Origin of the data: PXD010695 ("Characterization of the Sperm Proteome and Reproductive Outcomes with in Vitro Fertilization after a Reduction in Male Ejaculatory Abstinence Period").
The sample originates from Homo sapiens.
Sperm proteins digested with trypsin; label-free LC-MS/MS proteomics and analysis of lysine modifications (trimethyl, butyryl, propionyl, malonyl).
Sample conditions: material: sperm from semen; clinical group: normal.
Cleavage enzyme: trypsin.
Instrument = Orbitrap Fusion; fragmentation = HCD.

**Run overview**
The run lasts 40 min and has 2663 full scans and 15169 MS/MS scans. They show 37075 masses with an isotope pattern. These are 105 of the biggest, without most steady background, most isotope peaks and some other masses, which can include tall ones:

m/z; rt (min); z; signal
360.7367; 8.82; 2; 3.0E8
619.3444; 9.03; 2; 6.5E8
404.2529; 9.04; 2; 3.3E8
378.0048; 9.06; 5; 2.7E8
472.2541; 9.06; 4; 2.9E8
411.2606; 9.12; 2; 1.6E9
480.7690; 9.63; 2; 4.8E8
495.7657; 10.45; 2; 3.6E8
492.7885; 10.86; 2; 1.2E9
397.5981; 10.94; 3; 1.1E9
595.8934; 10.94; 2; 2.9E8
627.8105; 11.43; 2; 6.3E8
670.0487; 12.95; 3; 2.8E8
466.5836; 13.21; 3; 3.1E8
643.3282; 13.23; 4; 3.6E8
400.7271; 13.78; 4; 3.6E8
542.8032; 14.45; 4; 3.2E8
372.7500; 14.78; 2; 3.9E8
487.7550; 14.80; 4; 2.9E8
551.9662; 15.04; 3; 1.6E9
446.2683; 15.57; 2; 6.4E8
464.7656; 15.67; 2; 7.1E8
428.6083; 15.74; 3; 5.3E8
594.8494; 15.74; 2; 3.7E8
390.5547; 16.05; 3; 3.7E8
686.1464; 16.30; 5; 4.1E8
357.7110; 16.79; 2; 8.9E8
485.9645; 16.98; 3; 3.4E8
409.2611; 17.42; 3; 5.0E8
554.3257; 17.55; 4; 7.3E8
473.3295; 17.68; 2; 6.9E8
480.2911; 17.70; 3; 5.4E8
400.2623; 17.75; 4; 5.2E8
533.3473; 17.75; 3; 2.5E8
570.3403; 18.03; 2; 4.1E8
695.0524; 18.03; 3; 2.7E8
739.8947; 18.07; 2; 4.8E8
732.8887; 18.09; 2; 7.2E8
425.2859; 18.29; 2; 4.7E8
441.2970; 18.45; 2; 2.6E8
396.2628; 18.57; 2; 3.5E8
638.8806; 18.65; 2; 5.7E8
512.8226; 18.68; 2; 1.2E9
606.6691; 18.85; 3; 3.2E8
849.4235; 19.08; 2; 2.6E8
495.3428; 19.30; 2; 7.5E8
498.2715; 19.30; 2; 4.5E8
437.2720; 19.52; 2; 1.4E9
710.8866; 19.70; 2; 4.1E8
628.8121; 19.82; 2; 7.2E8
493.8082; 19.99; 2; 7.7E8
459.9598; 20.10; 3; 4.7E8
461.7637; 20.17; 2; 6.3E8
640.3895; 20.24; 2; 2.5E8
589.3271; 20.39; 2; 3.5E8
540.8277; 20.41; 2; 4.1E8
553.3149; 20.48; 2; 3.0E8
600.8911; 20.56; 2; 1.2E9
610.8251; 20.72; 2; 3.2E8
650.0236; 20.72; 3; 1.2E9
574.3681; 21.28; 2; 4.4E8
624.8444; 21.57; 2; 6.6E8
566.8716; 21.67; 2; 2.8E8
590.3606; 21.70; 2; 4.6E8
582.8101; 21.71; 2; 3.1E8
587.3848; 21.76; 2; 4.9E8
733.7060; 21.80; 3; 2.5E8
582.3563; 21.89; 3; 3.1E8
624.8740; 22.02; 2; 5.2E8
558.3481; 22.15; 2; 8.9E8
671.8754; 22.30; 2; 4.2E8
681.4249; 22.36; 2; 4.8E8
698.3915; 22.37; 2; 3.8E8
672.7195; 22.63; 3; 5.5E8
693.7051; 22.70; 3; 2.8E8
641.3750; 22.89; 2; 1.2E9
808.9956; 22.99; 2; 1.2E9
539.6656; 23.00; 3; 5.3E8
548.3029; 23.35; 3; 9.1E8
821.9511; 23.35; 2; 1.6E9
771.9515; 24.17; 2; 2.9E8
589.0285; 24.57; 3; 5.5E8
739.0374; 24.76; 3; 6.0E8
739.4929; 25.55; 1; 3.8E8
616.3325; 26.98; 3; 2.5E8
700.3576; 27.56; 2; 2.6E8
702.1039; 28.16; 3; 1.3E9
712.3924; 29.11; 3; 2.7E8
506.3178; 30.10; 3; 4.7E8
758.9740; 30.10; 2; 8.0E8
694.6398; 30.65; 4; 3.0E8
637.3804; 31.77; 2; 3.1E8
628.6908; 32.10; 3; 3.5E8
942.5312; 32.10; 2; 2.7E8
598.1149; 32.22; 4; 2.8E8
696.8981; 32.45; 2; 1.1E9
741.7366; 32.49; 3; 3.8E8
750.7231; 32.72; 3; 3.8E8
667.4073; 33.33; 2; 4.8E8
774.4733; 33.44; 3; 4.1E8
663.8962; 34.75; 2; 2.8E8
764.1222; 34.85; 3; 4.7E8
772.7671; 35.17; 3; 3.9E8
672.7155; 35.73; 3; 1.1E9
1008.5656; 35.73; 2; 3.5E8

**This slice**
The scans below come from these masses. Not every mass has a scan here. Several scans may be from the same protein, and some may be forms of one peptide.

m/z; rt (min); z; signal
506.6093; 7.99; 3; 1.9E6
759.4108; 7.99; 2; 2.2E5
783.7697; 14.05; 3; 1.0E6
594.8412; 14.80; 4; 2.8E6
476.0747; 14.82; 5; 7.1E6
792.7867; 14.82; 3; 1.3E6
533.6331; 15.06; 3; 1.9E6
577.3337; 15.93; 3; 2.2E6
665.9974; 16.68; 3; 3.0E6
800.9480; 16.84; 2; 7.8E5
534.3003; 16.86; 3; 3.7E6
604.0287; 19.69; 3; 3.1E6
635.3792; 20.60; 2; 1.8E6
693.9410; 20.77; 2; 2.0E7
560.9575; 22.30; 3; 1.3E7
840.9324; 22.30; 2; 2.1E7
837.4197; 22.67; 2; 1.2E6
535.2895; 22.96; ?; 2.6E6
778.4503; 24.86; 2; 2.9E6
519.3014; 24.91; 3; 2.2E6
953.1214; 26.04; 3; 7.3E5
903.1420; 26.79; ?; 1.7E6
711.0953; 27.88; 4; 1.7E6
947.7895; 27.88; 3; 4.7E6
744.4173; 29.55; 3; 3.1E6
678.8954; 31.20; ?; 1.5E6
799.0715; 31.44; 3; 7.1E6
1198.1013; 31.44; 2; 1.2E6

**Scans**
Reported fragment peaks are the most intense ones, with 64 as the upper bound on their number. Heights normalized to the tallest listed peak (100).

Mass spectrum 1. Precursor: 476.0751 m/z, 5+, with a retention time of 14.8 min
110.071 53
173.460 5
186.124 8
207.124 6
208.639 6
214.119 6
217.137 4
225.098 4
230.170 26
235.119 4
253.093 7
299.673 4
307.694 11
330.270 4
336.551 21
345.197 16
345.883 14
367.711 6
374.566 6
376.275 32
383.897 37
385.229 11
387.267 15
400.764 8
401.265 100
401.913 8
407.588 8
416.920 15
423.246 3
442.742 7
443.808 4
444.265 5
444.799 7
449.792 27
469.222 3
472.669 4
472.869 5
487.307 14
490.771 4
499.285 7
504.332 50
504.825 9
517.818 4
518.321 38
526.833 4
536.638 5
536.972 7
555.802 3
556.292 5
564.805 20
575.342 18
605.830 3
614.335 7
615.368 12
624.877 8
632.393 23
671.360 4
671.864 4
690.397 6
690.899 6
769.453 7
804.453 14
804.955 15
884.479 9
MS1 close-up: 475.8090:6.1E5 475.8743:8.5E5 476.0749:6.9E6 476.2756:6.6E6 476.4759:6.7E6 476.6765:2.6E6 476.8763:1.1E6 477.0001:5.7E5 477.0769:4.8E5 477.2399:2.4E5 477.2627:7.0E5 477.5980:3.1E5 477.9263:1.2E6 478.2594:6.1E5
Likeliest peptide: (tmt)-DVK(tmt)PHNVMIDHQQK(tmt), probability 99%
From: Casein kinase II subunit alpha' (CSNK2A2, P19784)
Fragment annotation: 110.071 imm. H; 186.124 internal-NV-CO; 207.124 internal-PH-CO; 214.119 internal-NV; 225.098 internal-DH-CO; 230.170 cleaved tag; 235.119 internal-PH; 253.093 internal-DH; 345.197 b1+; 345.883 b5+++; 376.275 y1+; 383.897 b6+++; 385.229 y4++; 401.265 b3++; 416.920 b7+++; 442.742 y5++; 444.265 b2+; 449.792 b4++; 472.669 precursor-NH3^5; 472.869 precursor-NH3^5 isotope; 487.307 y2-NH3+; 490.771 y6-NH3++; 499.285 y6++; 504.332 y2+; 518.321 b5++; 536.638 b10+++; 536.972 b10+++ isotope; 555.802 y7-H2O++; 556.292 y7-NH3++; 564.805 y7++; 575.342 b6++; 605.830 y8-NH3++; 614.335 y8++; 615.368 y3-NH3+; 624.877 b7++; 632.393 y3+; 671.360 y9++; 671.864 y9++ isotope; 690.397 b8++; 690.899 b8++ isotope; 769.453 y4+; 804.453 b10++; 804.955 b10++ isotope; 884.479 y5+

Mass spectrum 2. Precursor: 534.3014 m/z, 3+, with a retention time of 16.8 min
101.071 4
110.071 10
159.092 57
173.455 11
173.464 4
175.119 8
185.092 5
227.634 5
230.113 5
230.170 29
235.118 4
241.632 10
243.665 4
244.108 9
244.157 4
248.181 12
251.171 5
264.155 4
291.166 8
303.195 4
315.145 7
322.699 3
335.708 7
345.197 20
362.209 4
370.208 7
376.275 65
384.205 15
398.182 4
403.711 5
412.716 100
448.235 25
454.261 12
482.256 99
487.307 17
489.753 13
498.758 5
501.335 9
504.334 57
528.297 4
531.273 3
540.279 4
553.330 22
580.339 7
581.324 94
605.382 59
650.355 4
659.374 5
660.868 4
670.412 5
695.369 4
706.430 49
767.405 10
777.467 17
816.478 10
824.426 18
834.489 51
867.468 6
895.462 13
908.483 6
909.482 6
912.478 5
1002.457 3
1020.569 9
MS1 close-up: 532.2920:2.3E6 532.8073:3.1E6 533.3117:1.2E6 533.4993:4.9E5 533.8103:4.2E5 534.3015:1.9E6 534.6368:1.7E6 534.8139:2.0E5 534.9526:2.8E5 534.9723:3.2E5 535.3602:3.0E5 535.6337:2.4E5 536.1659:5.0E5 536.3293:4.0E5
Likeliest peptide: (tmt)-DHVWGATTQK(tmt), probability 99%
From: Protein SPATA31F3 (SPATA31F3, A6NFA0)
Fragment annotation: 101.071 imm. Q; 110.071 imm. H; 159.092 imm. W; 230.113 internal-TQ; 230.170 cleaved tag; 241.632 b2++; 244.108 internal-WG; 244.157 y2-NH3++; 291.166 b3++; 303.195 y3++; 315.145 internal-WGA; 345.197 b1+; 376.275 y1+; 384.205 b4++; 403.711 b5-H2O++; 412.716 b5++; 448.235 b6++; 454.261 a2+; 482.256 b2+; 487.307 y2-NH3+; 489.753 b7-H2O++; 498.758 b7++; 504.334 y2+; 528.297 precursor-H2O+++; 540.279 b8-H2O++; 553.330 a3+; 581.324 b3+; 605.382 y3+; 706.430 y4+; 767.405 b4+; 777.467 y5+; 816.478 y6-H2O+; 824.426 b5+; 834.489 y6+; 867.468 a6+; 895.462 b6+; 1020.569 y7+

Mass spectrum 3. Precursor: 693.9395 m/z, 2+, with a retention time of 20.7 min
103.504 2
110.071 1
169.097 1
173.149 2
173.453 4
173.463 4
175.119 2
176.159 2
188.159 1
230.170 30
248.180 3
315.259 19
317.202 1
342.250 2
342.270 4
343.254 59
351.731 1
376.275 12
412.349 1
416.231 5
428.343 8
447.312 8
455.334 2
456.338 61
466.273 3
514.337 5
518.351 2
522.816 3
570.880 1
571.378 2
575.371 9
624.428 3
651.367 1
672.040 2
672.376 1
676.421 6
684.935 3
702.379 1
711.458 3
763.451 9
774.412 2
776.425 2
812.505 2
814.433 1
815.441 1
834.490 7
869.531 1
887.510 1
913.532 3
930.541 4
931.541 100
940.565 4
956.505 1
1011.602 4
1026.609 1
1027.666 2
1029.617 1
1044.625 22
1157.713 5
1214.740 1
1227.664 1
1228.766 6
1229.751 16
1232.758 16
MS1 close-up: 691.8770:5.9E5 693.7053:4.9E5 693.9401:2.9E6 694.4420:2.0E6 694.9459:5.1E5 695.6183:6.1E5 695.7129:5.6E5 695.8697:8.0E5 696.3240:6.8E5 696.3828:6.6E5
Likeliest peptide: unassigned

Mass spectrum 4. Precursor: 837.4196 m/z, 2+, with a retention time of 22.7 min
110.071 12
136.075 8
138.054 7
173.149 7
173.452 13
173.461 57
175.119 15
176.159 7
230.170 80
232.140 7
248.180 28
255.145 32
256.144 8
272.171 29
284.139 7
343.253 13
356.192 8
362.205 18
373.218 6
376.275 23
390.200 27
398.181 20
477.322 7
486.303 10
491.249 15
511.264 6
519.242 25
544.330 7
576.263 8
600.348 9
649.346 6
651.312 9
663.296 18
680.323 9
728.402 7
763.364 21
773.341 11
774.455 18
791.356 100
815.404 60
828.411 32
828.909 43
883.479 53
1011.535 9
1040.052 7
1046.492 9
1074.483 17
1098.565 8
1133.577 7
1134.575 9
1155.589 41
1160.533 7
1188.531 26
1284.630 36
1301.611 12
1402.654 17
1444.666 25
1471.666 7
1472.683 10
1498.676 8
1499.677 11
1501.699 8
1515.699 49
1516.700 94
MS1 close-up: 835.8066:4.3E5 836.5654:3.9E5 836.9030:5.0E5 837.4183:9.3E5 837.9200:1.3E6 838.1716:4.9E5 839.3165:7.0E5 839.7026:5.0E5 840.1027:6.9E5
Likeliest peptide: (tmt)-C(cam)EGSQPWNLTPR, probability 99%
From: Phosphorylase b kinase gamma catalytic chain, liver/testis isoform (PHKG2, P15735)
Fragment annotation: 175.119 y1+; 230.170 cleaved tag; 255.145 y2-NH3+; 256.144 internal-PW-CO; 272.171 y2+; 284.139 internal-PW; 356.192 y3-NH3+; 362.205 a1+; 373.218 y3+; 390.200 b1+; 398.181 internal-PWN; 486.303 y4+; 491.249 a2+; 511.264 internal-PWNL; 519.242 b2+; 576.263 b3+; 600.348 y5+; 663.296 b4+; 763.364 a5+; 773.341 b5-H2O+; 791.356 b5+; 828.411 precursor-H2O++; 828.909 precursor-NH3++; 883.479 y7+; 1011.535 y8+; 1046.492 a7+; 1074.483 b7+; 1098.565 y9+; 1155.589 y10+; 1160.533 a8+; 1188.531 b8+; 1284.630 y11+; 1301.611 b9+; 1402.654 b10+

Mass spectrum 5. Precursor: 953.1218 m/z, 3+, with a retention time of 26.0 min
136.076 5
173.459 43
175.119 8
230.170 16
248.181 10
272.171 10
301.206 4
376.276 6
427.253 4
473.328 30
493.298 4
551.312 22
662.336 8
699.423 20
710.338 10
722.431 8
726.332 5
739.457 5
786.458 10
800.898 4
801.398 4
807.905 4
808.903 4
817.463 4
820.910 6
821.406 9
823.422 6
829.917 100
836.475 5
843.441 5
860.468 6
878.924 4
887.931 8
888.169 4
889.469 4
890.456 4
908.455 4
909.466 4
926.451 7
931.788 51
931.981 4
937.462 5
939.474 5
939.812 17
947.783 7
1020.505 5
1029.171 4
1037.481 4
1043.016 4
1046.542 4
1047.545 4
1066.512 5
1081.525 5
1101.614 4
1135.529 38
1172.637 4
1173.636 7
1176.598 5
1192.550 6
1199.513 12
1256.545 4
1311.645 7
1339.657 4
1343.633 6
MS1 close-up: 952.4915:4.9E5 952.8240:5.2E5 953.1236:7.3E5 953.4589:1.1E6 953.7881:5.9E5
Likeliest peptide: (tmt)-AMYDLNM(ox)N(deam)GPSNSDFTNPLTRPR, probability 98%
From: Kelch-like protein 10 (KLHL10, Q6JEL2)
Fragment annotation: 136.076 imm. Y; 175.119 y1+; 230.170 cleaved tag; 272.171 y2+; 301.206 b1+; 427.253 y7++; 551.312 y9++; 710.338 b4+; 722.431 y6-NH3+; 739.457 y6+; 801.398 y14++; 820.910 y15-H2O++; 821.406 y15-NH3++; 823.422 b5+; 829.917 y15++; 836.475 y7-NH3+; 878.924 y16-NH3++; 909.466 a6+; 931.788 precursor-CH4SO+++; 937.462 b6+; 1020.505 b7-CH4SO+; 1101.614 y9+; 1135.529 b8-CH4SO+; 1192.550 b9-CH4SO+; 1199.513 b8+; 1256.545 b9+

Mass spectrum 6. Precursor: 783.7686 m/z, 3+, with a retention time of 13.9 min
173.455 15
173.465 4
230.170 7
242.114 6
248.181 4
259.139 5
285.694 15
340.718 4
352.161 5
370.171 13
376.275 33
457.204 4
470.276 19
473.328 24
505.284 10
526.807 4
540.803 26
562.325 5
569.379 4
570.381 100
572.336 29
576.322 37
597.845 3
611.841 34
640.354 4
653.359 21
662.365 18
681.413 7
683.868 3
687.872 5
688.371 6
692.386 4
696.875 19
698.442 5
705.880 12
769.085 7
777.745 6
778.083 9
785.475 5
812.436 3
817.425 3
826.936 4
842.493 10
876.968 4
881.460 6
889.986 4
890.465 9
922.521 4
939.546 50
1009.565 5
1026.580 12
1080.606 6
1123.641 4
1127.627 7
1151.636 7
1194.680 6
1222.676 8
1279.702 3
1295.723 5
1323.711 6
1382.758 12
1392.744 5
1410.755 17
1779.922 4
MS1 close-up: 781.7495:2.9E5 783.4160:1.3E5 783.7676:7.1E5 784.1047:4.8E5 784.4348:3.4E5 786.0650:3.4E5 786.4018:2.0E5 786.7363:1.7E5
Likeliest peptide: (tmt)-ARDPPATAAAATSPGSQPPK(tmt), probability 99%
From: Mitochondrial pyruvate carrier 1-like protein (MPC1L, P0DKB6)
Fragment annotation: 230.170 cleaved tag; 242.114 internal-SPG; 285.694 y3++; 370.171 internal-PGSQ; 376.275 y1+; 470.276 y7++; 473.328 y2+; 505.284 b8++; 540.803 b9++; 570.381 y3+; 572.336 b3+; 576.322 b10++; 611.841 b11++; 653.359 b12-H2O++; 662.365 b12++; 681.413 y4-NH3+; 696.875 b13-H2O++; 698.442 y4+; 705.880 b13++; 785.475 y5+; 817.425 b16-H2O++; 842.493 y6+; 881.460 b17-H2O++; 890.465 b17++; 922.521 y7-NH3+; 939.546 y7+; 1009.565 b8+; 1026.580 y8+; 1080.606 b9+; 1123.641 a10+; 1127.627 y9+; 1151.636 b10+; 1194.680 a11+; 1222.676 b11+; 1295.723 a12+; 1323.711 b12+; 1382.758 a13+; 1392.744 b13-H2O+; 1410.755 b13+; 1779.922 b17+

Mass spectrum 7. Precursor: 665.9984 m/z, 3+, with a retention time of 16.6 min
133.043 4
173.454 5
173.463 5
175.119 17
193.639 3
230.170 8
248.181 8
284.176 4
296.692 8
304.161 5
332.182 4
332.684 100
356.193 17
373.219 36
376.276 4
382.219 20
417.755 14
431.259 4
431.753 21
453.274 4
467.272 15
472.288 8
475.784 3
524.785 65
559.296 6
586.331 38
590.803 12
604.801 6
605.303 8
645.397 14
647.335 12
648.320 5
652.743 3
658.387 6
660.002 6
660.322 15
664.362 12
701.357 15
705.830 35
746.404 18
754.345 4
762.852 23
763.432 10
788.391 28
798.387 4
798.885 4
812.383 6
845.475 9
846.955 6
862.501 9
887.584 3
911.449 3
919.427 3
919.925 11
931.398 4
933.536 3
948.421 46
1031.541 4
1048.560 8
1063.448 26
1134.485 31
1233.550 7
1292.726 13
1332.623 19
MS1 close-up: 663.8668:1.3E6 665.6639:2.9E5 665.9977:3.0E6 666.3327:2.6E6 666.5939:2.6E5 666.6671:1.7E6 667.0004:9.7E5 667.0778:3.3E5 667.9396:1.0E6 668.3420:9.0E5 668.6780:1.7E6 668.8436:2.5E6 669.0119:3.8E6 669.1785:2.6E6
Likeliest peptide: (tmt)-RYDVVADC(cam)SDNVPTR, probability 99%
From: Adenylyltransferase and sulfurtransferase MOCS3 (MOCS3, O95396)
Fragment annotation: 133.043 imm. C(cam); 175.119 y1+; 193.639 b1++; 230.170 cleaved tag; 332.684 b3++; 356.193 y3-NH3+; 373.219 y3+; 382.219 b4++; 431.753 b5++; 467.272 b6++; 472.288 y4+; 524.785 b7++; 586.331 y5+; 604.801 b8++; 605.303 b8++ isotope; 647.335 b3-NH3+; 648.320 b9++; 660.322 precursor-NH3+++; 664.362 b3+; 701.357 y6+; 705.830 b10++; 746.404 b4-NH3+; 754.345 b11-NH3++; 762.852 b11++; 763.432 b4+; 788.391 y7+; 812.383 b12++; 845.475 b5-NH3+; 862.501 b5+; 931.398 y8-NH3+; 933.536 b6+; 948.421 y8+; 1031.541 b7-NH3+; 1048.560 b7+; 1063.448 y9+; 1134.485 y10+; 1233.550 y11+; 1332.623 y12+

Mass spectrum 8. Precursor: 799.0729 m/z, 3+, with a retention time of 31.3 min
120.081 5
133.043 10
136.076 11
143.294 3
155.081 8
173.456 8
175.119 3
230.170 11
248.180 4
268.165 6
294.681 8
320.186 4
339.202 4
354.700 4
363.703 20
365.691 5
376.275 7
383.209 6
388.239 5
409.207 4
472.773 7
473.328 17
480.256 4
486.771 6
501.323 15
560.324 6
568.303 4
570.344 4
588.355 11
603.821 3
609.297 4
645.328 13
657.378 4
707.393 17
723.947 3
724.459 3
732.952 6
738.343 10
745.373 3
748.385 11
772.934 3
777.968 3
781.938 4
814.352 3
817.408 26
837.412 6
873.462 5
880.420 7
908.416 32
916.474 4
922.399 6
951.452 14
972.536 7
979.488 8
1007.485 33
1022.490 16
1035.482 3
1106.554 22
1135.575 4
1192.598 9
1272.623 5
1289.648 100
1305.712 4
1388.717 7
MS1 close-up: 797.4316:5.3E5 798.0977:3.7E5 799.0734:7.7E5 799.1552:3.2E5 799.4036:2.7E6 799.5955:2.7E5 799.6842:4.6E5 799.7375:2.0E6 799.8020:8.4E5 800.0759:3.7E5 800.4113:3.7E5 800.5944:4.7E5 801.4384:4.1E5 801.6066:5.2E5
Likeliest peptide: (tmt)-SALSC(cam)C(cam)VVPGLANVEEYAAR, probability 99%
From: Kelch-like protein 10 (KLHL10, Q6JEL2)
Fragment annotation: 133.043 imm. C(cam); 136.076 imm. Y; 155.081 internal-PG; 175.119 y1+; 230.170 cleaved tag; 268.165 internal-PGL; 339.202 internal-PGLA; 388.239 b2+; 473.328 a3+; 480.256 y4+; 501.323 b3+; 570.344 b4-H2O+; 588.355 b4+; 609.297 y5+; 645.328 y12++; 738.343 y6+; 748.385 b5+; 837.412 y7+; 880.420 a6+; 908.416 b6+; 951.452 y8+; 979.488 a7+; 1007.485 b7+; 1022.490 y9+; 1106.554 b8+; 1135.575 y10+; 1192.598 y11+; 1272.623 y12-NH3+; 1289.648 y12+; 1388.717 y13+

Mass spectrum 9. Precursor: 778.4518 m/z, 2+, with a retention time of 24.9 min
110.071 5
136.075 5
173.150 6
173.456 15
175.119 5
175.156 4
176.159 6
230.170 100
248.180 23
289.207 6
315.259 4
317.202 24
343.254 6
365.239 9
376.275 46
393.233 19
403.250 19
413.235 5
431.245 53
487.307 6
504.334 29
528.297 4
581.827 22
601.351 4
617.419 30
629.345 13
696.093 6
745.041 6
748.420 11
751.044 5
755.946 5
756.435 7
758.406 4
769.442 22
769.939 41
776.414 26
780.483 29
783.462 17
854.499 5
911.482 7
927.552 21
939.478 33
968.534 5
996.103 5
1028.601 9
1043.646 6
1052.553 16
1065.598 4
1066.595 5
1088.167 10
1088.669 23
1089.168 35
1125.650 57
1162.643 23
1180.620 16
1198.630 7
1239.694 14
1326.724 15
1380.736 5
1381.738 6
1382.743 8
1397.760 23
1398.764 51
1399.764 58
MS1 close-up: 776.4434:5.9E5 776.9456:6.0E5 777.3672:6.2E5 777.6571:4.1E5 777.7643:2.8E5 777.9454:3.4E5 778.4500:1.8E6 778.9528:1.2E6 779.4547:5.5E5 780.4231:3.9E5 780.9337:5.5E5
Likeliest peptide: (tmt)-SNPTFYLQK(tmt), probability 99%
From: Acyl-CoA dehydrogenase family member 11 (ACAD11, Q709F0)
Fragment annotation: 136.075 imm. Y; 230.170 cleaved tag; 289.207 a1+; 317.202 b1+; 376.275 y1+; 403.250 a2+; 413.235 b2-H2O+; 431.245 b2+; 487.307 y2-NH3+; 504.334 y2+; 528.297 b3+; 601.351 a4+; 617.419 y3+; 629.345 b4+; 748.420 a5+; 758.406 b5-H2O+; 769.442 precursor-H2O++; 769.939 precursor-NH3++; 776.414 b5+; 780.483 y4+; 911.482 a6+; 927.552 y5+; 939.478 b6+; 1028.601 y6+; 1052.553 b7+; 1125.650 y7+; 1180.620 b8+; 1239.694 y8+

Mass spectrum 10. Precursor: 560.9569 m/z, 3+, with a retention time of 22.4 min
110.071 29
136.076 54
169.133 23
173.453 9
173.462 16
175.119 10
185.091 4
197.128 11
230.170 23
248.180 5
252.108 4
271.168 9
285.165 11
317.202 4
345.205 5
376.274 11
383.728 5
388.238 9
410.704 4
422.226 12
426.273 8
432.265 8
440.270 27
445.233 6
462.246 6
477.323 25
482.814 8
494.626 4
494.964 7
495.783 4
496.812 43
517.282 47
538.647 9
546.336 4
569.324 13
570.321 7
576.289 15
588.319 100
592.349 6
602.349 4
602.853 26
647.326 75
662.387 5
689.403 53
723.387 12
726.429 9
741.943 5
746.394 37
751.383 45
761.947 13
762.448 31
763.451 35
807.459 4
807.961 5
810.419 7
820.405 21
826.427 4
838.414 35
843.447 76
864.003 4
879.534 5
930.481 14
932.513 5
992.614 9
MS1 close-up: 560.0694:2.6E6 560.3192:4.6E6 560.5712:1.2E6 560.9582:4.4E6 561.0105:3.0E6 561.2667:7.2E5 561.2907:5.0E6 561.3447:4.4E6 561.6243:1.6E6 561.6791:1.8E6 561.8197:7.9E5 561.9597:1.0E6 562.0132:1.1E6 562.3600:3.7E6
Likeliest peptide: (tmt)-SAEAYSPVANTWR, probability 99%
From: Kelch-like protein 10 (KLHL10, Q6JEL2)
Fragment annotation: 136.076 imm. Y; 169.133 internal-PV-CO; 175.119 y1+; 185.091 internal-SP; 197.128 internal-PV; 230.170 cleaved tag; 317.202 b1+; 388.238 b2+; 422.226 y7++; 462.246 y3+; 517.282 b3+; 576.289 y4+; 588.319 b4+; 647.326 y5+; 723.387 a5+; 746.394 y6+; 751.383 b5+; 810.419 a6+; 820.405 b6-H2O+; 826.427 y7-NH3+; 838.414 b6+; 843.447 y7+; 930.481 y8+

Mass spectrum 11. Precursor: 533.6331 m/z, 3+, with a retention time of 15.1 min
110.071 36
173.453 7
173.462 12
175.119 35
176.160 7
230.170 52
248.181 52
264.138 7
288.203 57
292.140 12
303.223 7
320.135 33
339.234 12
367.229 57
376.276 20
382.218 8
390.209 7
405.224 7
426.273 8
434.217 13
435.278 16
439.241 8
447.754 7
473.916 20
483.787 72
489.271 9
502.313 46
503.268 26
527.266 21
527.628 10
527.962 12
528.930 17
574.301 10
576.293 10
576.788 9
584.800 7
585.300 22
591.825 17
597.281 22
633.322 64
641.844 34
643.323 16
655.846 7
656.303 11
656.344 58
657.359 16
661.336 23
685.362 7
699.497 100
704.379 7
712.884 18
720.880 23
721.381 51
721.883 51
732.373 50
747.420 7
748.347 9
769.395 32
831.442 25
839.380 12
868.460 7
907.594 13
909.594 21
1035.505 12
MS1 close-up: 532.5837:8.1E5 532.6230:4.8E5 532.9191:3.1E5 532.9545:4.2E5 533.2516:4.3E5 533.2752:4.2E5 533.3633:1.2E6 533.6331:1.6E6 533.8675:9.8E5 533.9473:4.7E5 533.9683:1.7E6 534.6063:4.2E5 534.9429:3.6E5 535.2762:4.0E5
Likeliest peptide: (tmt)-TYK(tmt)N(deam)SEELR, probability 95%
From: Proteasome inhibitor PI31 subunit (PSMF1, Q92530)
Fragment annotation: 175.119 y1+; 230.170 cleaved tag; 288.203 y2+; 303.223 a1+; 426.273 b3++; 483.787 b4++; 527.628 precursor-H2O+++; 527.962 precursor-H2O+++ isotope; 591.825 b6++; 633.322 y5+; 656.344 b7++; 704.379 b8-NH3++; 712.884 b8++; 748.347 y6+

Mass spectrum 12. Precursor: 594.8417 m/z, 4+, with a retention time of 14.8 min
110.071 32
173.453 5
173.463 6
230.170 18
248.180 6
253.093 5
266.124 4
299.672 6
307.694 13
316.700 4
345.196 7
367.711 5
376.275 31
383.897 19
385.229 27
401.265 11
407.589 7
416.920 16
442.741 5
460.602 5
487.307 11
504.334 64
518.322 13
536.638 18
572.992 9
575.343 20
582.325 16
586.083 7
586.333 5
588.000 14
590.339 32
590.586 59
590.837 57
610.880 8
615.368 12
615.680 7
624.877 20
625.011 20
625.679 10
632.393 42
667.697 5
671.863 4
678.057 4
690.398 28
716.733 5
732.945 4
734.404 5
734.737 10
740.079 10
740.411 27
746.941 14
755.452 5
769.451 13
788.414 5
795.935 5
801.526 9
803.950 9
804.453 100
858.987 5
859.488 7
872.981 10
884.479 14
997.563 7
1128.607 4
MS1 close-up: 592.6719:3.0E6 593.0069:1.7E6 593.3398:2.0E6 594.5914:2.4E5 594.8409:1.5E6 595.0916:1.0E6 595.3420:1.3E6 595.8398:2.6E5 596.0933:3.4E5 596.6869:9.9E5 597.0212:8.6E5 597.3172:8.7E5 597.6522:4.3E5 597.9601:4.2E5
Same neutral mass as scan 1, in a different charge state and at about the same time. Recurring here: that scan's b10+++, y1+, y2+, y3+, y4+, y4++, y5+ and y5++.
Likeliest peptide: (tmt)-DVK(tmt)PHNVMIDHQQK(tmt), probability 99%
From: Casein kinase II subunit alpha' (CSNK2A2, P19784)
Fragment annotation: 110.071 imm. H; 230.170 cleaved tag; 253.093 internal-DH; 266.124 internal-HQ; 316.700 y3++; 345.196 b1+; 376.275 y1+; 383.897 b6+++; 385.229 y4++; 401.265 b3++; 416.920 b7+++; 442.741 y5++; 460.602 b8+++; 487.307 y2-NH3+; 504.334 y2+; 518.322 b5++; 536.638 b10+++; 575.343 b6++; 582.325 b11+++; 590.339 precursor-H2O++++; 590.586 precursor-NH3++++; 590.837 precursor-NH3++++ isotope; 615.368 y3-NH3+; 624.877 b7++; 625.011 b12+++; 632.393 y3+; 667.697 b13+++; 678.057 y13+++; 690.398 b8++; 746.941 b9++; 769.451 y4+; 788.414 y11++; 795.935 b10-NH3++; 801.526 b3+; 804.453 b10++; 872.981 b11++; 884.479 y5+; 997.563 y6+; 1128.607 y7+

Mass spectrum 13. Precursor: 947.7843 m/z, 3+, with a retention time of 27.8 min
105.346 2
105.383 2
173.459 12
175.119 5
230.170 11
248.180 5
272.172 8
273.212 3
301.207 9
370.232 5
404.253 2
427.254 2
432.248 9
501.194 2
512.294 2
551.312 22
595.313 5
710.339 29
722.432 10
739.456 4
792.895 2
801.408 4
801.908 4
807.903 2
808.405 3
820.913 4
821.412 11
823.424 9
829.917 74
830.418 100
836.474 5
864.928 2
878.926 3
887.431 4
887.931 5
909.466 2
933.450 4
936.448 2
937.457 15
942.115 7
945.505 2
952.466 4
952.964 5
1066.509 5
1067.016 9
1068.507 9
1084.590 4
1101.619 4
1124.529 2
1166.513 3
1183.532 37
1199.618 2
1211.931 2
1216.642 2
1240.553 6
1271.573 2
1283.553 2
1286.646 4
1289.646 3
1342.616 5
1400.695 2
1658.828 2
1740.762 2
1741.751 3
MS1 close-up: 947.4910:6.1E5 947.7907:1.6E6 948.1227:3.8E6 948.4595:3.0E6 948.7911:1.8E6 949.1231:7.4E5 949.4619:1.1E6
Against scan 5, this peptide measures about 16.01 Da lighter. Shared peaks include that scan's y1+, y2+, y6+, y7++, y9+, y9++, y14++ and y15++. Shifted by that mass: scan 5's b9+ to 1240.553.
Likeliest peptide: (tmt)-AMYDLNMN(deam)GPSNSDFTNPLTRPR, probability 99%
From: Kelch-like protein 10 (KLHL10, Q6JEL2)
Fragment annotation: 175.119 y1+; 230.170 cleaved tag; 272.172 y2+; 273.212 a1+; 301.207 b1+; 370.232 y6++; 404.253 a2+; 427.254 y7++; 432.248 b2+; 501.194 internal-PSNSD; 512.294 y4-NH3+; 551.312 y9++; 595.313 b3+; 710.339 b4+; 722.432 y6-NH3+; 739.456 y6+; 792.895 y14-NH3++; 801.408 y14++; 801.908 y14++ isotope; 820.913 y15-H2O++; 823.424 b5+; 829.917 y15++; 830.418 y15++ isotope; 836.474 y7-NH3+; 887.431 y16++; 887.931 y16++ isotope; 909.466 a6+; 937.457 b6+; 942.115 precursor-NH3+++; 1066.509 y19++; 1067.016 y19++ isotope; 1068.507 b7+; 1084.590 y9-NH3+; 1101.619 y9+; 1166.513 b8-NH3+; 1183.532 b8+; 1199.618 y10-NH3+; 1216.642 y10+; 1240.553 b9+; 1286.646 y11-NH3+; 1400.695 y12-NH3+; 1658.828 y15+

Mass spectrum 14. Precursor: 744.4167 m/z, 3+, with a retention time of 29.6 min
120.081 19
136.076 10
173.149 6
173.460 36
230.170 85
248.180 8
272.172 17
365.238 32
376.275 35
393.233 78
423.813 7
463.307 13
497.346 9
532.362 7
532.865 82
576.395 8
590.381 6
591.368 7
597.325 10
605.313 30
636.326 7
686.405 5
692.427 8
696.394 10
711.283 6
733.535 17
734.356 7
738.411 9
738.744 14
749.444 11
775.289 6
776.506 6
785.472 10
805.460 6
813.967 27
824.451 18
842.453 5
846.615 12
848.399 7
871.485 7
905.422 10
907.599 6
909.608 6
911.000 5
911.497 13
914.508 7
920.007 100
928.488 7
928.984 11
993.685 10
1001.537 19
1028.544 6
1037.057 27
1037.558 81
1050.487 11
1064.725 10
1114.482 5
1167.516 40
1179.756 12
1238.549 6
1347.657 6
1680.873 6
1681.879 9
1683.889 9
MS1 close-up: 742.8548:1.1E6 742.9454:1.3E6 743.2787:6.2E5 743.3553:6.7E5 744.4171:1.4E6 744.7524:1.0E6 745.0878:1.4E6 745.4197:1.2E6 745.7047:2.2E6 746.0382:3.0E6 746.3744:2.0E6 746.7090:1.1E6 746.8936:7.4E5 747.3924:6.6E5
Likeliest peptide: (tmt)-YPDENGFDAFLK(tmt)K(tmt), probability 99%
From: Nardilysin (NRDC, O43847)
Fragment annotation: 120.081 imm. F; 136.076 imm. Y; 230.170 cleaved tag; 365.238 a1+; 376.275 y1+; 393.233 b1+; 423.813 y3++; 497.346 y4++; 532.865 y5++; 590.381 y6++; 605.313 b3+; 692.427 y8++; 733.535 y2+; 734.356 b4+; 738.411 precursor-H2O+++; 738.744 precursor-NH3+++; 749.444 y9++; 805.460 y10-NH3++; 813.967 y10++; 846.615 y3+; 848.399 b5+; 871.485 y11++; 905.422 b6+; 911.000 y12-H2O++; 911.497 y12-NH3++; 920.007 y12++; 928.488 b12++; 928.984 b12++ isotope; 993.685 y4+; 1064.725 y5+; 1167.516 b8+; 1179.756 y6+; 1238.549 b9+

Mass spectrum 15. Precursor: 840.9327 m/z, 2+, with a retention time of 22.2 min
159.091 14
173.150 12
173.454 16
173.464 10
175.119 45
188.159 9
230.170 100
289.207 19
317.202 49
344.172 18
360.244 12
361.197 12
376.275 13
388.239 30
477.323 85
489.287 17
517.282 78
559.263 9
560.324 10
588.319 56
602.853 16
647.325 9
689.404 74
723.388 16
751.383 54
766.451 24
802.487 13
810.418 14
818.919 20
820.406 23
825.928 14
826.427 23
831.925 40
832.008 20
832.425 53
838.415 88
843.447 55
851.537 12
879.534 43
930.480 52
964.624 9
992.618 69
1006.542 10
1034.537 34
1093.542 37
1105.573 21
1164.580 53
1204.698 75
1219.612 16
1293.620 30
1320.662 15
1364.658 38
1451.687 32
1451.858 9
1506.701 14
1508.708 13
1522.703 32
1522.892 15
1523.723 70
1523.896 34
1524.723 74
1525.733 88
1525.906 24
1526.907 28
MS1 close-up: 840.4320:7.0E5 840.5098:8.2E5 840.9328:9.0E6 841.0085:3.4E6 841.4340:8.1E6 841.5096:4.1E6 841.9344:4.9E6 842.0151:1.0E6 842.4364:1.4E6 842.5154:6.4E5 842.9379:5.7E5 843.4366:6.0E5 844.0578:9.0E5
The same neutral mass as scan 10, in a different charge state and at about the same time. Shared peaks include scan 10's b3+, b4+, b5+, b6+, y1+, y5+, y7+ and y8+.
Likeliest peptide: (tmt)-SAEAYSPVANTWR, probability 99%
From: Kelch-like protein 10 (KLHL10, Q6JEL2)
Fragment annotation: 159.091 imm. W; 175.119 y1+; 230.170 cleaved tag; 289.207 a1+; 317.202 b1+; 344.172 y2-NH3+; 360.244 a2+; 361.197 y2+; 388.239 b2+; 489.287 a3+; 517.282 b3+; 559.263 y4-NH3+; 560.324 a4+; 588.319 b4+; 647.325 y5+; 723.388 a5+; 751.383 b5+; 810.418 a6+; 820.406 b6-H2O+; 826.427 y7-NH3+; 831.925 precursor-H2O++; 832.425 precursor-H2O++ isotope; 838.415 b6+; 843.447 y7+; 930.480 y8+; 1006.542 a8+; 1034.537 b8+; 1093.542 y9+; 1105.573 b9+; 1164.580 y10+; 1219.612 b10+; 1293.620 y11+; 1320.662 b11+; 1364.658 y12+

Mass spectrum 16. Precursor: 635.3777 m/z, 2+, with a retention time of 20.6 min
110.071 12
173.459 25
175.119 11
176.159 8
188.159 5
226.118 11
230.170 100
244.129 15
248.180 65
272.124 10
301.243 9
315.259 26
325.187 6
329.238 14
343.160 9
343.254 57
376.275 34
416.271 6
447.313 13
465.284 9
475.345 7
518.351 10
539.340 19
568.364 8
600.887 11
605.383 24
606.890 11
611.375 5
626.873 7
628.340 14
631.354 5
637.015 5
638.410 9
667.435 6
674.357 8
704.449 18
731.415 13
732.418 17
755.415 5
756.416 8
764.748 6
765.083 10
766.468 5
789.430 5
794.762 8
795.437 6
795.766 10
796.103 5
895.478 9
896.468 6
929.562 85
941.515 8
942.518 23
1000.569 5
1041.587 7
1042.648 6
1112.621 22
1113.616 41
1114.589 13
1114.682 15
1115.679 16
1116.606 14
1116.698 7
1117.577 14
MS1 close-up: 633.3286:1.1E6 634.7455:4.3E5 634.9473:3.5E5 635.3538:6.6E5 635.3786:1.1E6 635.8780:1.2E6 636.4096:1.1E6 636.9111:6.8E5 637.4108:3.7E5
Likeliest peptide: (tmt)-VSVTDYK(tmt), probability 90%
From: Adenylyltransferase and sulfurtransferase MOCS3 (MOCS3, O95396)
Fragment annotation: 230.170 cleaved tag; 301.243 a1+; 329.238 b1+; 376.275 y1+; 416.271 b2+; 539.340 y2+; 731.415 b5+; 755.415 y4+; 941.515 y6+

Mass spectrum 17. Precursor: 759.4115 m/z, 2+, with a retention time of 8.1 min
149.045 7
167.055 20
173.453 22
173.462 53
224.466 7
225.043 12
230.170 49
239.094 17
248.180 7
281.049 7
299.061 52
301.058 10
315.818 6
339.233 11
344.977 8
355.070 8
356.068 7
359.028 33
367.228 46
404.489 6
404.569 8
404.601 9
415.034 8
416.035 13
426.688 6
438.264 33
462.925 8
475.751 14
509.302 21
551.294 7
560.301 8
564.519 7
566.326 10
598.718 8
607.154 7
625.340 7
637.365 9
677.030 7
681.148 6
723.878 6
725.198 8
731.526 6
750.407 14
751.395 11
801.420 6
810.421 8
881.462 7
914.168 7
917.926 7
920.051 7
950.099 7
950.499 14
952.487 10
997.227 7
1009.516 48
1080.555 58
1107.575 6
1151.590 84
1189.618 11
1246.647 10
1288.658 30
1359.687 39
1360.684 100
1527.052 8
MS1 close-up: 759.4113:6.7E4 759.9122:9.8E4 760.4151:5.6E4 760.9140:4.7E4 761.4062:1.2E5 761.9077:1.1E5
Likeliest peptide: (tmt)-HAAGAANAGPAAGPR, probability 99%
From: Leucine repeat adapter protein 25 (FAM89B, Q8N5H3)
Fragment annotation: 230.170 cleaved tag; 339.233 a1+; 367.228 b1+; 438.264 b2+; 475.751 b9++; 509.302 b3+; 551.294 y6-NH3+; 566.326 b4+; 625.340 y7+; 637.365 b5+; 750.407 precursor-H2O++; 810.421 y9+; 881.462 y10+; 950.499 b9+; 952.487 y11+; 1009.516 y12+; 1080.555 y13+; 1151.590 y14+; 1189.618 b12+; 1246.647 b13+

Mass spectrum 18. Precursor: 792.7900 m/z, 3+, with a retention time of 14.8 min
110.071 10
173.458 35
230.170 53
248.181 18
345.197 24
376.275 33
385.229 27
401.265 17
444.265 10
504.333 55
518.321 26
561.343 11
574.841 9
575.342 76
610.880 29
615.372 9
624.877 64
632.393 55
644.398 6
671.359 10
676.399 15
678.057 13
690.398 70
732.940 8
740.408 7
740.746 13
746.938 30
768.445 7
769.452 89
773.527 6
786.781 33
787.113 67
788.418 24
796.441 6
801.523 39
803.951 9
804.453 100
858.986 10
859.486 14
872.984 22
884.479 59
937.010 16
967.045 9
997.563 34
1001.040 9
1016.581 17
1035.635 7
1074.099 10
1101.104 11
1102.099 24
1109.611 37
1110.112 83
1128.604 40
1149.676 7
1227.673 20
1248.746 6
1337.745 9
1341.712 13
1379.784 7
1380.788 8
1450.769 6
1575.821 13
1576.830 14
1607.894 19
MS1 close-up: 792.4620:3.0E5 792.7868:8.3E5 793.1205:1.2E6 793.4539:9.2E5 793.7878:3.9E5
Same neutral mass as scan 1, at another charge and at about the same time. Shared peaks include scan 1's b10++, y1+, y2+, y3+, y4+, y4++, y5+ and y9++.
Likeliest peptide: (tmt)-DVK(tmt)PHNVMIDHQQK(tmt), probability 99%
From: Casein kinase II subunit alpha' (CSNK2A2, P19784)
Fragment annotation: 110.071 imm. H; 230.170 cleaved tag; 345.197 b1+; 376.275 y1+; 385.229 y4++; 401.265 b3++; 444.265 b2+; 504.333 y2+; 518.321 b5++; 575.342 b6++; 615.372 y3-NH3+; 624.877 b7++; 632.393 y3+; 671.359 y9++; 678.057 y13+++; 690.398 b8++; 746.938 b9++; 769.452 y4+; 773.527 a3+; 786.781 precursor-H2O+++; 787.113 precursor-NH3+++; 788.418 y11++; 801.523 b3+; 804.453 b10++; 872.984 b11++; 884.479 y5+; 937.010 b12++; 967.045 y12++; 997.563 y6+; 1001.040 b13++; 1016.581 y13++; 1035.635 b5+; 1128.604 y7+; 1149.676 b6+; 1227.673 y8+; 1248.746 b7+; 1341.712 y9+; 1379.784 b8+; 1380.788 b8+ isotope; 1575.821 y11+; 1576.830 y11+ isotope; 1607.894 b10+

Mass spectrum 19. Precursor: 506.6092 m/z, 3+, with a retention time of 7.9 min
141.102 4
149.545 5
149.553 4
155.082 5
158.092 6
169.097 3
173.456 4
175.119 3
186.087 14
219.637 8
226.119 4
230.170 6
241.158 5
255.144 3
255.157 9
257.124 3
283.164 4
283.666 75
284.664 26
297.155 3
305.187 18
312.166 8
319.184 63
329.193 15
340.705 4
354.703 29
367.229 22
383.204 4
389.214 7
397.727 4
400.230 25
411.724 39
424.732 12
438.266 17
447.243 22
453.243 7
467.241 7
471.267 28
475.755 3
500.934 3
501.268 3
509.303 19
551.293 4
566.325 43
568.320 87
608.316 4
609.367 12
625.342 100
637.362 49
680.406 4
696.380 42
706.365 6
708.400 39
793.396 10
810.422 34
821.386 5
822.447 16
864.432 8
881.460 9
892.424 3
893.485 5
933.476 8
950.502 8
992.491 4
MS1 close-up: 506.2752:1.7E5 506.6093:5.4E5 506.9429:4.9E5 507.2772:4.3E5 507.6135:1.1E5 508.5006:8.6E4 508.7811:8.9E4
The same neutral mass as scan 17, in a different charge state and at about the same time. The peaks in common include scan 17's b3+, b4+, b5+, b9+, b9++, y7+, y9+ and y10+.
Likeliest peptide: (tmt)-HAAGAANAGPAAGPR, probability 99%
From: Leucine repeat adapter protein 25 (FAM89B, Q8N5H3)
Fragment annotation: 141.102 internal-PA-CO; 155.082 internal-GP; 158.092 y1-NH3+; 169.097 internal-PA; 175.119 y1+; 186.087 internal-AN; 219.637 b2++; 226.119 internal-AGP; 230.170 cleaved tag; 255.144 y2-NH3+; 255.157 b3++; 257.124 internal-AAN; 283.666 b4++; 284.664 y6++; 297.155 internal-AGPA; 312.166 y3-NH3+; 319.184 b5++; 329.193 y3+; 354.703 b6++; 367.229 b1+; 383.204 y4-NH3+; 400.230 y4+; 411.724 b7++; 438.266 b2+; 447.243 b8++; 467.241 b9-NH3++; 471.267 y5+; 475.755 b9++; 500.934 precursor-NH3+++; 501.268 precursor-NH3+++ isotope; 509.303 b3+; 551.293 y6-NH3+; 566.325 b4+; 568.320 y6+; 608.316 y7-NH3+; 609.367 a5+; 625.342 y7+; 637.362 b5+; 680.406 a6+; 696.380 y8+; 708.400 b6+; 793.396 y9-NH3+; 810.422 y9+; 822.447 b7+; 864.432 y10-NH3+; 881.460 y10+; 893.485 b8+; 933.476 b9-NH3+; 950.502 b9+; 992.491 y12-NH3+

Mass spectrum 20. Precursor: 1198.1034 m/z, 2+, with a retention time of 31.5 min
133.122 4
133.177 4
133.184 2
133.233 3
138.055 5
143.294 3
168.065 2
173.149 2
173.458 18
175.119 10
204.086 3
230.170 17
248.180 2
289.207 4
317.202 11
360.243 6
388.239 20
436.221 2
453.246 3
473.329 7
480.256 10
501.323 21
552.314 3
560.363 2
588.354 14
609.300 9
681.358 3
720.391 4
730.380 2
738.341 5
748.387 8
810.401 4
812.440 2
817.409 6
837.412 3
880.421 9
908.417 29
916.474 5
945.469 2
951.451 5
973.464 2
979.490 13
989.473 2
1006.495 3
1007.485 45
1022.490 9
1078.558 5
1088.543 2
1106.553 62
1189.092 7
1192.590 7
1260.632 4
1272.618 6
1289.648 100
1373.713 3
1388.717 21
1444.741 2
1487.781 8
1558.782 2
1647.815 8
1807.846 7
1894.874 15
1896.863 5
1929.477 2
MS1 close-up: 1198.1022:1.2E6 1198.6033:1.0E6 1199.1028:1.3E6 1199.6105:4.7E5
Same neutral mass as scan 8, at another charge and at about the same time. Shared peaks include that scan's y5+, y6+, y7+, y8+, y9+, y11+, y12+ and y13+.
Likeliest peptide: (tmt)-SALSC(cam)C(cam)VVPGLANVEEYAAR, probability 99%
From: Kelch-like protein 10 (KLHL10, Q6JEL2)
Fragment annotation: 175.119 y1+; 230.170 cleaved tag; 289.207 a1+; 317.202 b1+; 360.243 a2+; 388.239 b2+; 453.246 internal-PGLAN; 473.329 a3+; 480.256 y4+; 501.323 b3+; 552.314 internal-PGLANV; 560.363 a4+; 588.354 b4+; 609.300 y5+; 720.391 a5+; 730.380 b5-H2O+; 738.341 y6+; 748.387 b5+; 837.412 y7+; 880.421 a6+; 908.417 b6+; 951.451 y8+; 979.490 a7+; 989.473 b7-H2O+; 1007.485 b7+; 1022.490 y9+; 1078.558 a8+; 1088.543 b8-H2O+; 1106.553 b8+; 1189.092 precursor-H2O++; 1192.590 y11+; 1260.632 b10+; 1272.618 y12-NH3+; 1289.648 y12+; 1373.713 b11+; 1388.717 y13+; 1444.741 b12+; 1487.781 y14+; 1558.782 b13+; 1647.815 y15+; 1807.846 y16+; 1894.874 y17+

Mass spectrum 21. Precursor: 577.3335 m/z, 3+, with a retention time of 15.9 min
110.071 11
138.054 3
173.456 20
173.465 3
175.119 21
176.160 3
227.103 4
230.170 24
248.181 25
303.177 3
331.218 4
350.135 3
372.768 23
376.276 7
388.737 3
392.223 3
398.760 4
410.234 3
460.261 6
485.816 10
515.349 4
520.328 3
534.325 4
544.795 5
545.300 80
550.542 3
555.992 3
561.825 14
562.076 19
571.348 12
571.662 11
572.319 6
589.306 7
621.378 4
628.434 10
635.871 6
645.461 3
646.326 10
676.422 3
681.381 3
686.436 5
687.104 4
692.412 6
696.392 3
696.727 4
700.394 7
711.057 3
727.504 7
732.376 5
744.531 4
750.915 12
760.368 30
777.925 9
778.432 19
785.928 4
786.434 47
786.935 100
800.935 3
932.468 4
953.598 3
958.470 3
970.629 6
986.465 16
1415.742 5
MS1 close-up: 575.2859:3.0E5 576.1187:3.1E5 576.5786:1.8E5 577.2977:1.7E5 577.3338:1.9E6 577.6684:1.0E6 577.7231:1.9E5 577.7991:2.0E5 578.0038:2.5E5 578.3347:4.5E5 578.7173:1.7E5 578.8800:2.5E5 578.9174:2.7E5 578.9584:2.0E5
Likeliest peptide: (tmt)-TEEGNPEVLK(tmt)R, probability 99%
From: Son of sevenless homolog 1 (SOS1, Q07889)
Fragment annotation: 175.119 y1+; 230.170 cleaved tag; 331.218 b1+; 372.768 y4++; 460.261 b2+; 485.816 y6++; 515.349 y2-NH3+; 534.325 y7-NH3++; 571.348 y8++; 571.662 precursor-NH3+++; 589.306 b3+; 628.434 y3-NH3+; 635.871 y9++; 645.461 y3+; 646.326 b4+; 700.394 y10++; 727.504 y4-NH3+; 732.376 a5+; 744.531 y4+; 760.368 b5+; 953.598 y6-NH3+; 958.470 a7+; 970.629 y6+; 986.465 b7+

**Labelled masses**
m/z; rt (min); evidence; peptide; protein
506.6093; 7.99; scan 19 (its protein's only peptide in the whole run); (tmt)-HAAGAANAGPAAGPR; FAM89B (rests on one peptide)
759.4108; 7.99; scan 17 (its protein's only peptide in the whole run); (tmt)-HAAGAANAGPAAGPR; FAM89B (rests on one peptide)
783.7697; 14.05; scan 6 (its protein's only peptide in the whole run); (tmt)-ARDPPATAAAATSPGSQPPK(tmt); MPC1L (rests on one peptide)
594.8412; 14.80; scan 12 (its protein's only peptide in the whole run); (tmt)-DVK(tmt)PHNVMIDHQQK(tmt); CSNK2A2 (rests on one peptide)
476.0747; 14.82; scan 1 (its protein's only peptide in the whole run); (tmt)-DVK(tmt)PHNVMIDHQQK(tmt); CSNK2A2 (rests on one peptide)
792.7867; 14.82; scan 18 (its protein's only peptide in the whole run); (tmt)-DVK(tmt)PHNVMIDHQQK(tmt); CSNK2A2 (rests on one peptide)
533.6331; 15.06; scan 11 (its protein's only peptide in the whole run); (tmt)-TYK(tmt)N(deam)SEELR; PSMF1 (rests on one peptide)
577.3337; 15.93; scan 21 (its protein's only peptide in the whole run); (tmt)-TEEGNPEVLK(tmt)R; SOS1 (rests on one peptide)
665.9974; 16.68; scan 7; (tmt)-RYDVVADC(cam)SDNVPTR; MOCS3
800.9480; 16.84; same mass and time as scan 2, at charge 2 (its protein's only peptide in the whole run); (tmt)-DHVWGATTQK(tmt); SPATA31F3 (rests on one peptide)
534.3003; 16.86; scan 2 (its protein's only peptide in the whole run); (tmt)-DHVWGATTQK(tmt); SPATA31F3 (rests on one peptide)
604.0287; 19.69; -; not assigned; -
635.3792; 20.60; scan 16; (tmt)-VSVTDYK(tmt); MOCS3
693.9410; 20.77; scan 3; not assigned; -
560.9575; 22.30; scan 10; (tmt)-SAEAYSPVANTWR; KLHL10
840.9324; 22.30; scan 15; (tmt)-SAEAYSPVANTWR; KLHL10
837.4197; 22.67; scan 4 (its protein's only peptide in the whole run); (tmt)-C(cam)EGSQPWNLTPR; PHKG2 (rests on one peptide)
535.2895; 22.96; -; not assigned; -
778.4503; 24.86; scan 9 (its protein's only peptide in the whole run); (tmt)-SNPTFYLQK(tmt); ACAD11 (rests on one peptide)
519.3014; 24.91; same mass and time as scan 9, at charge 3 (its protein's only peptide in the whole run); (tmt)-SNPTFYLQK(tmt); ACAD11 (rests on one peptide)
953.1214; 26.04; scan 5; (tmt)-AMYDLNM(ox)N(deam)GPSNSDFTNPLTRPR; KLHL10
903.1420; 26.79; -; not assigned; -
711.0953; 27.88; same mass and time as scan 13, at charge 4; (tmt)-AMYDLNMN(deam)GPSNSDFTNPLTRPR; KLHL10
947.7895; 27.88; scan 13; (tmt)-AMYDLNMN(deam)GPSNSDFTNPLTRPR; KLHL10
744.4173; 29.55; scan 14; (tmt)-YPDENGFDAFLK(tmt)K(tmt); NRDC
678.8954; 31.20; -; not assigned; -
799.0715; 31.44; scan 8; (tmt)-SALSC(cam)C(cam)VVPGLANVEEYAAR; KLHL10
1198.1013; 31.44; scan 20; (tmt)-SALSC(cam)C(cam)VVPGLANVEEYAAR; KLHL10

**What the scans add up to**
- Scans 5, 8, 10, 13, 15 and 20: 3 peptides of Kelch-like protein 10 (KLHL10, Q6JEL2). These scans cover residues 265-287, 496-508 and 565-584 of its 608 residues.
- Scans 7 and 16: 2 peptides of Adenylyltransferase and sulfurtransferase MOCS3 (MOCS3, O95396). These scans cover residues 172-186 and 336-342 of its 460 residues.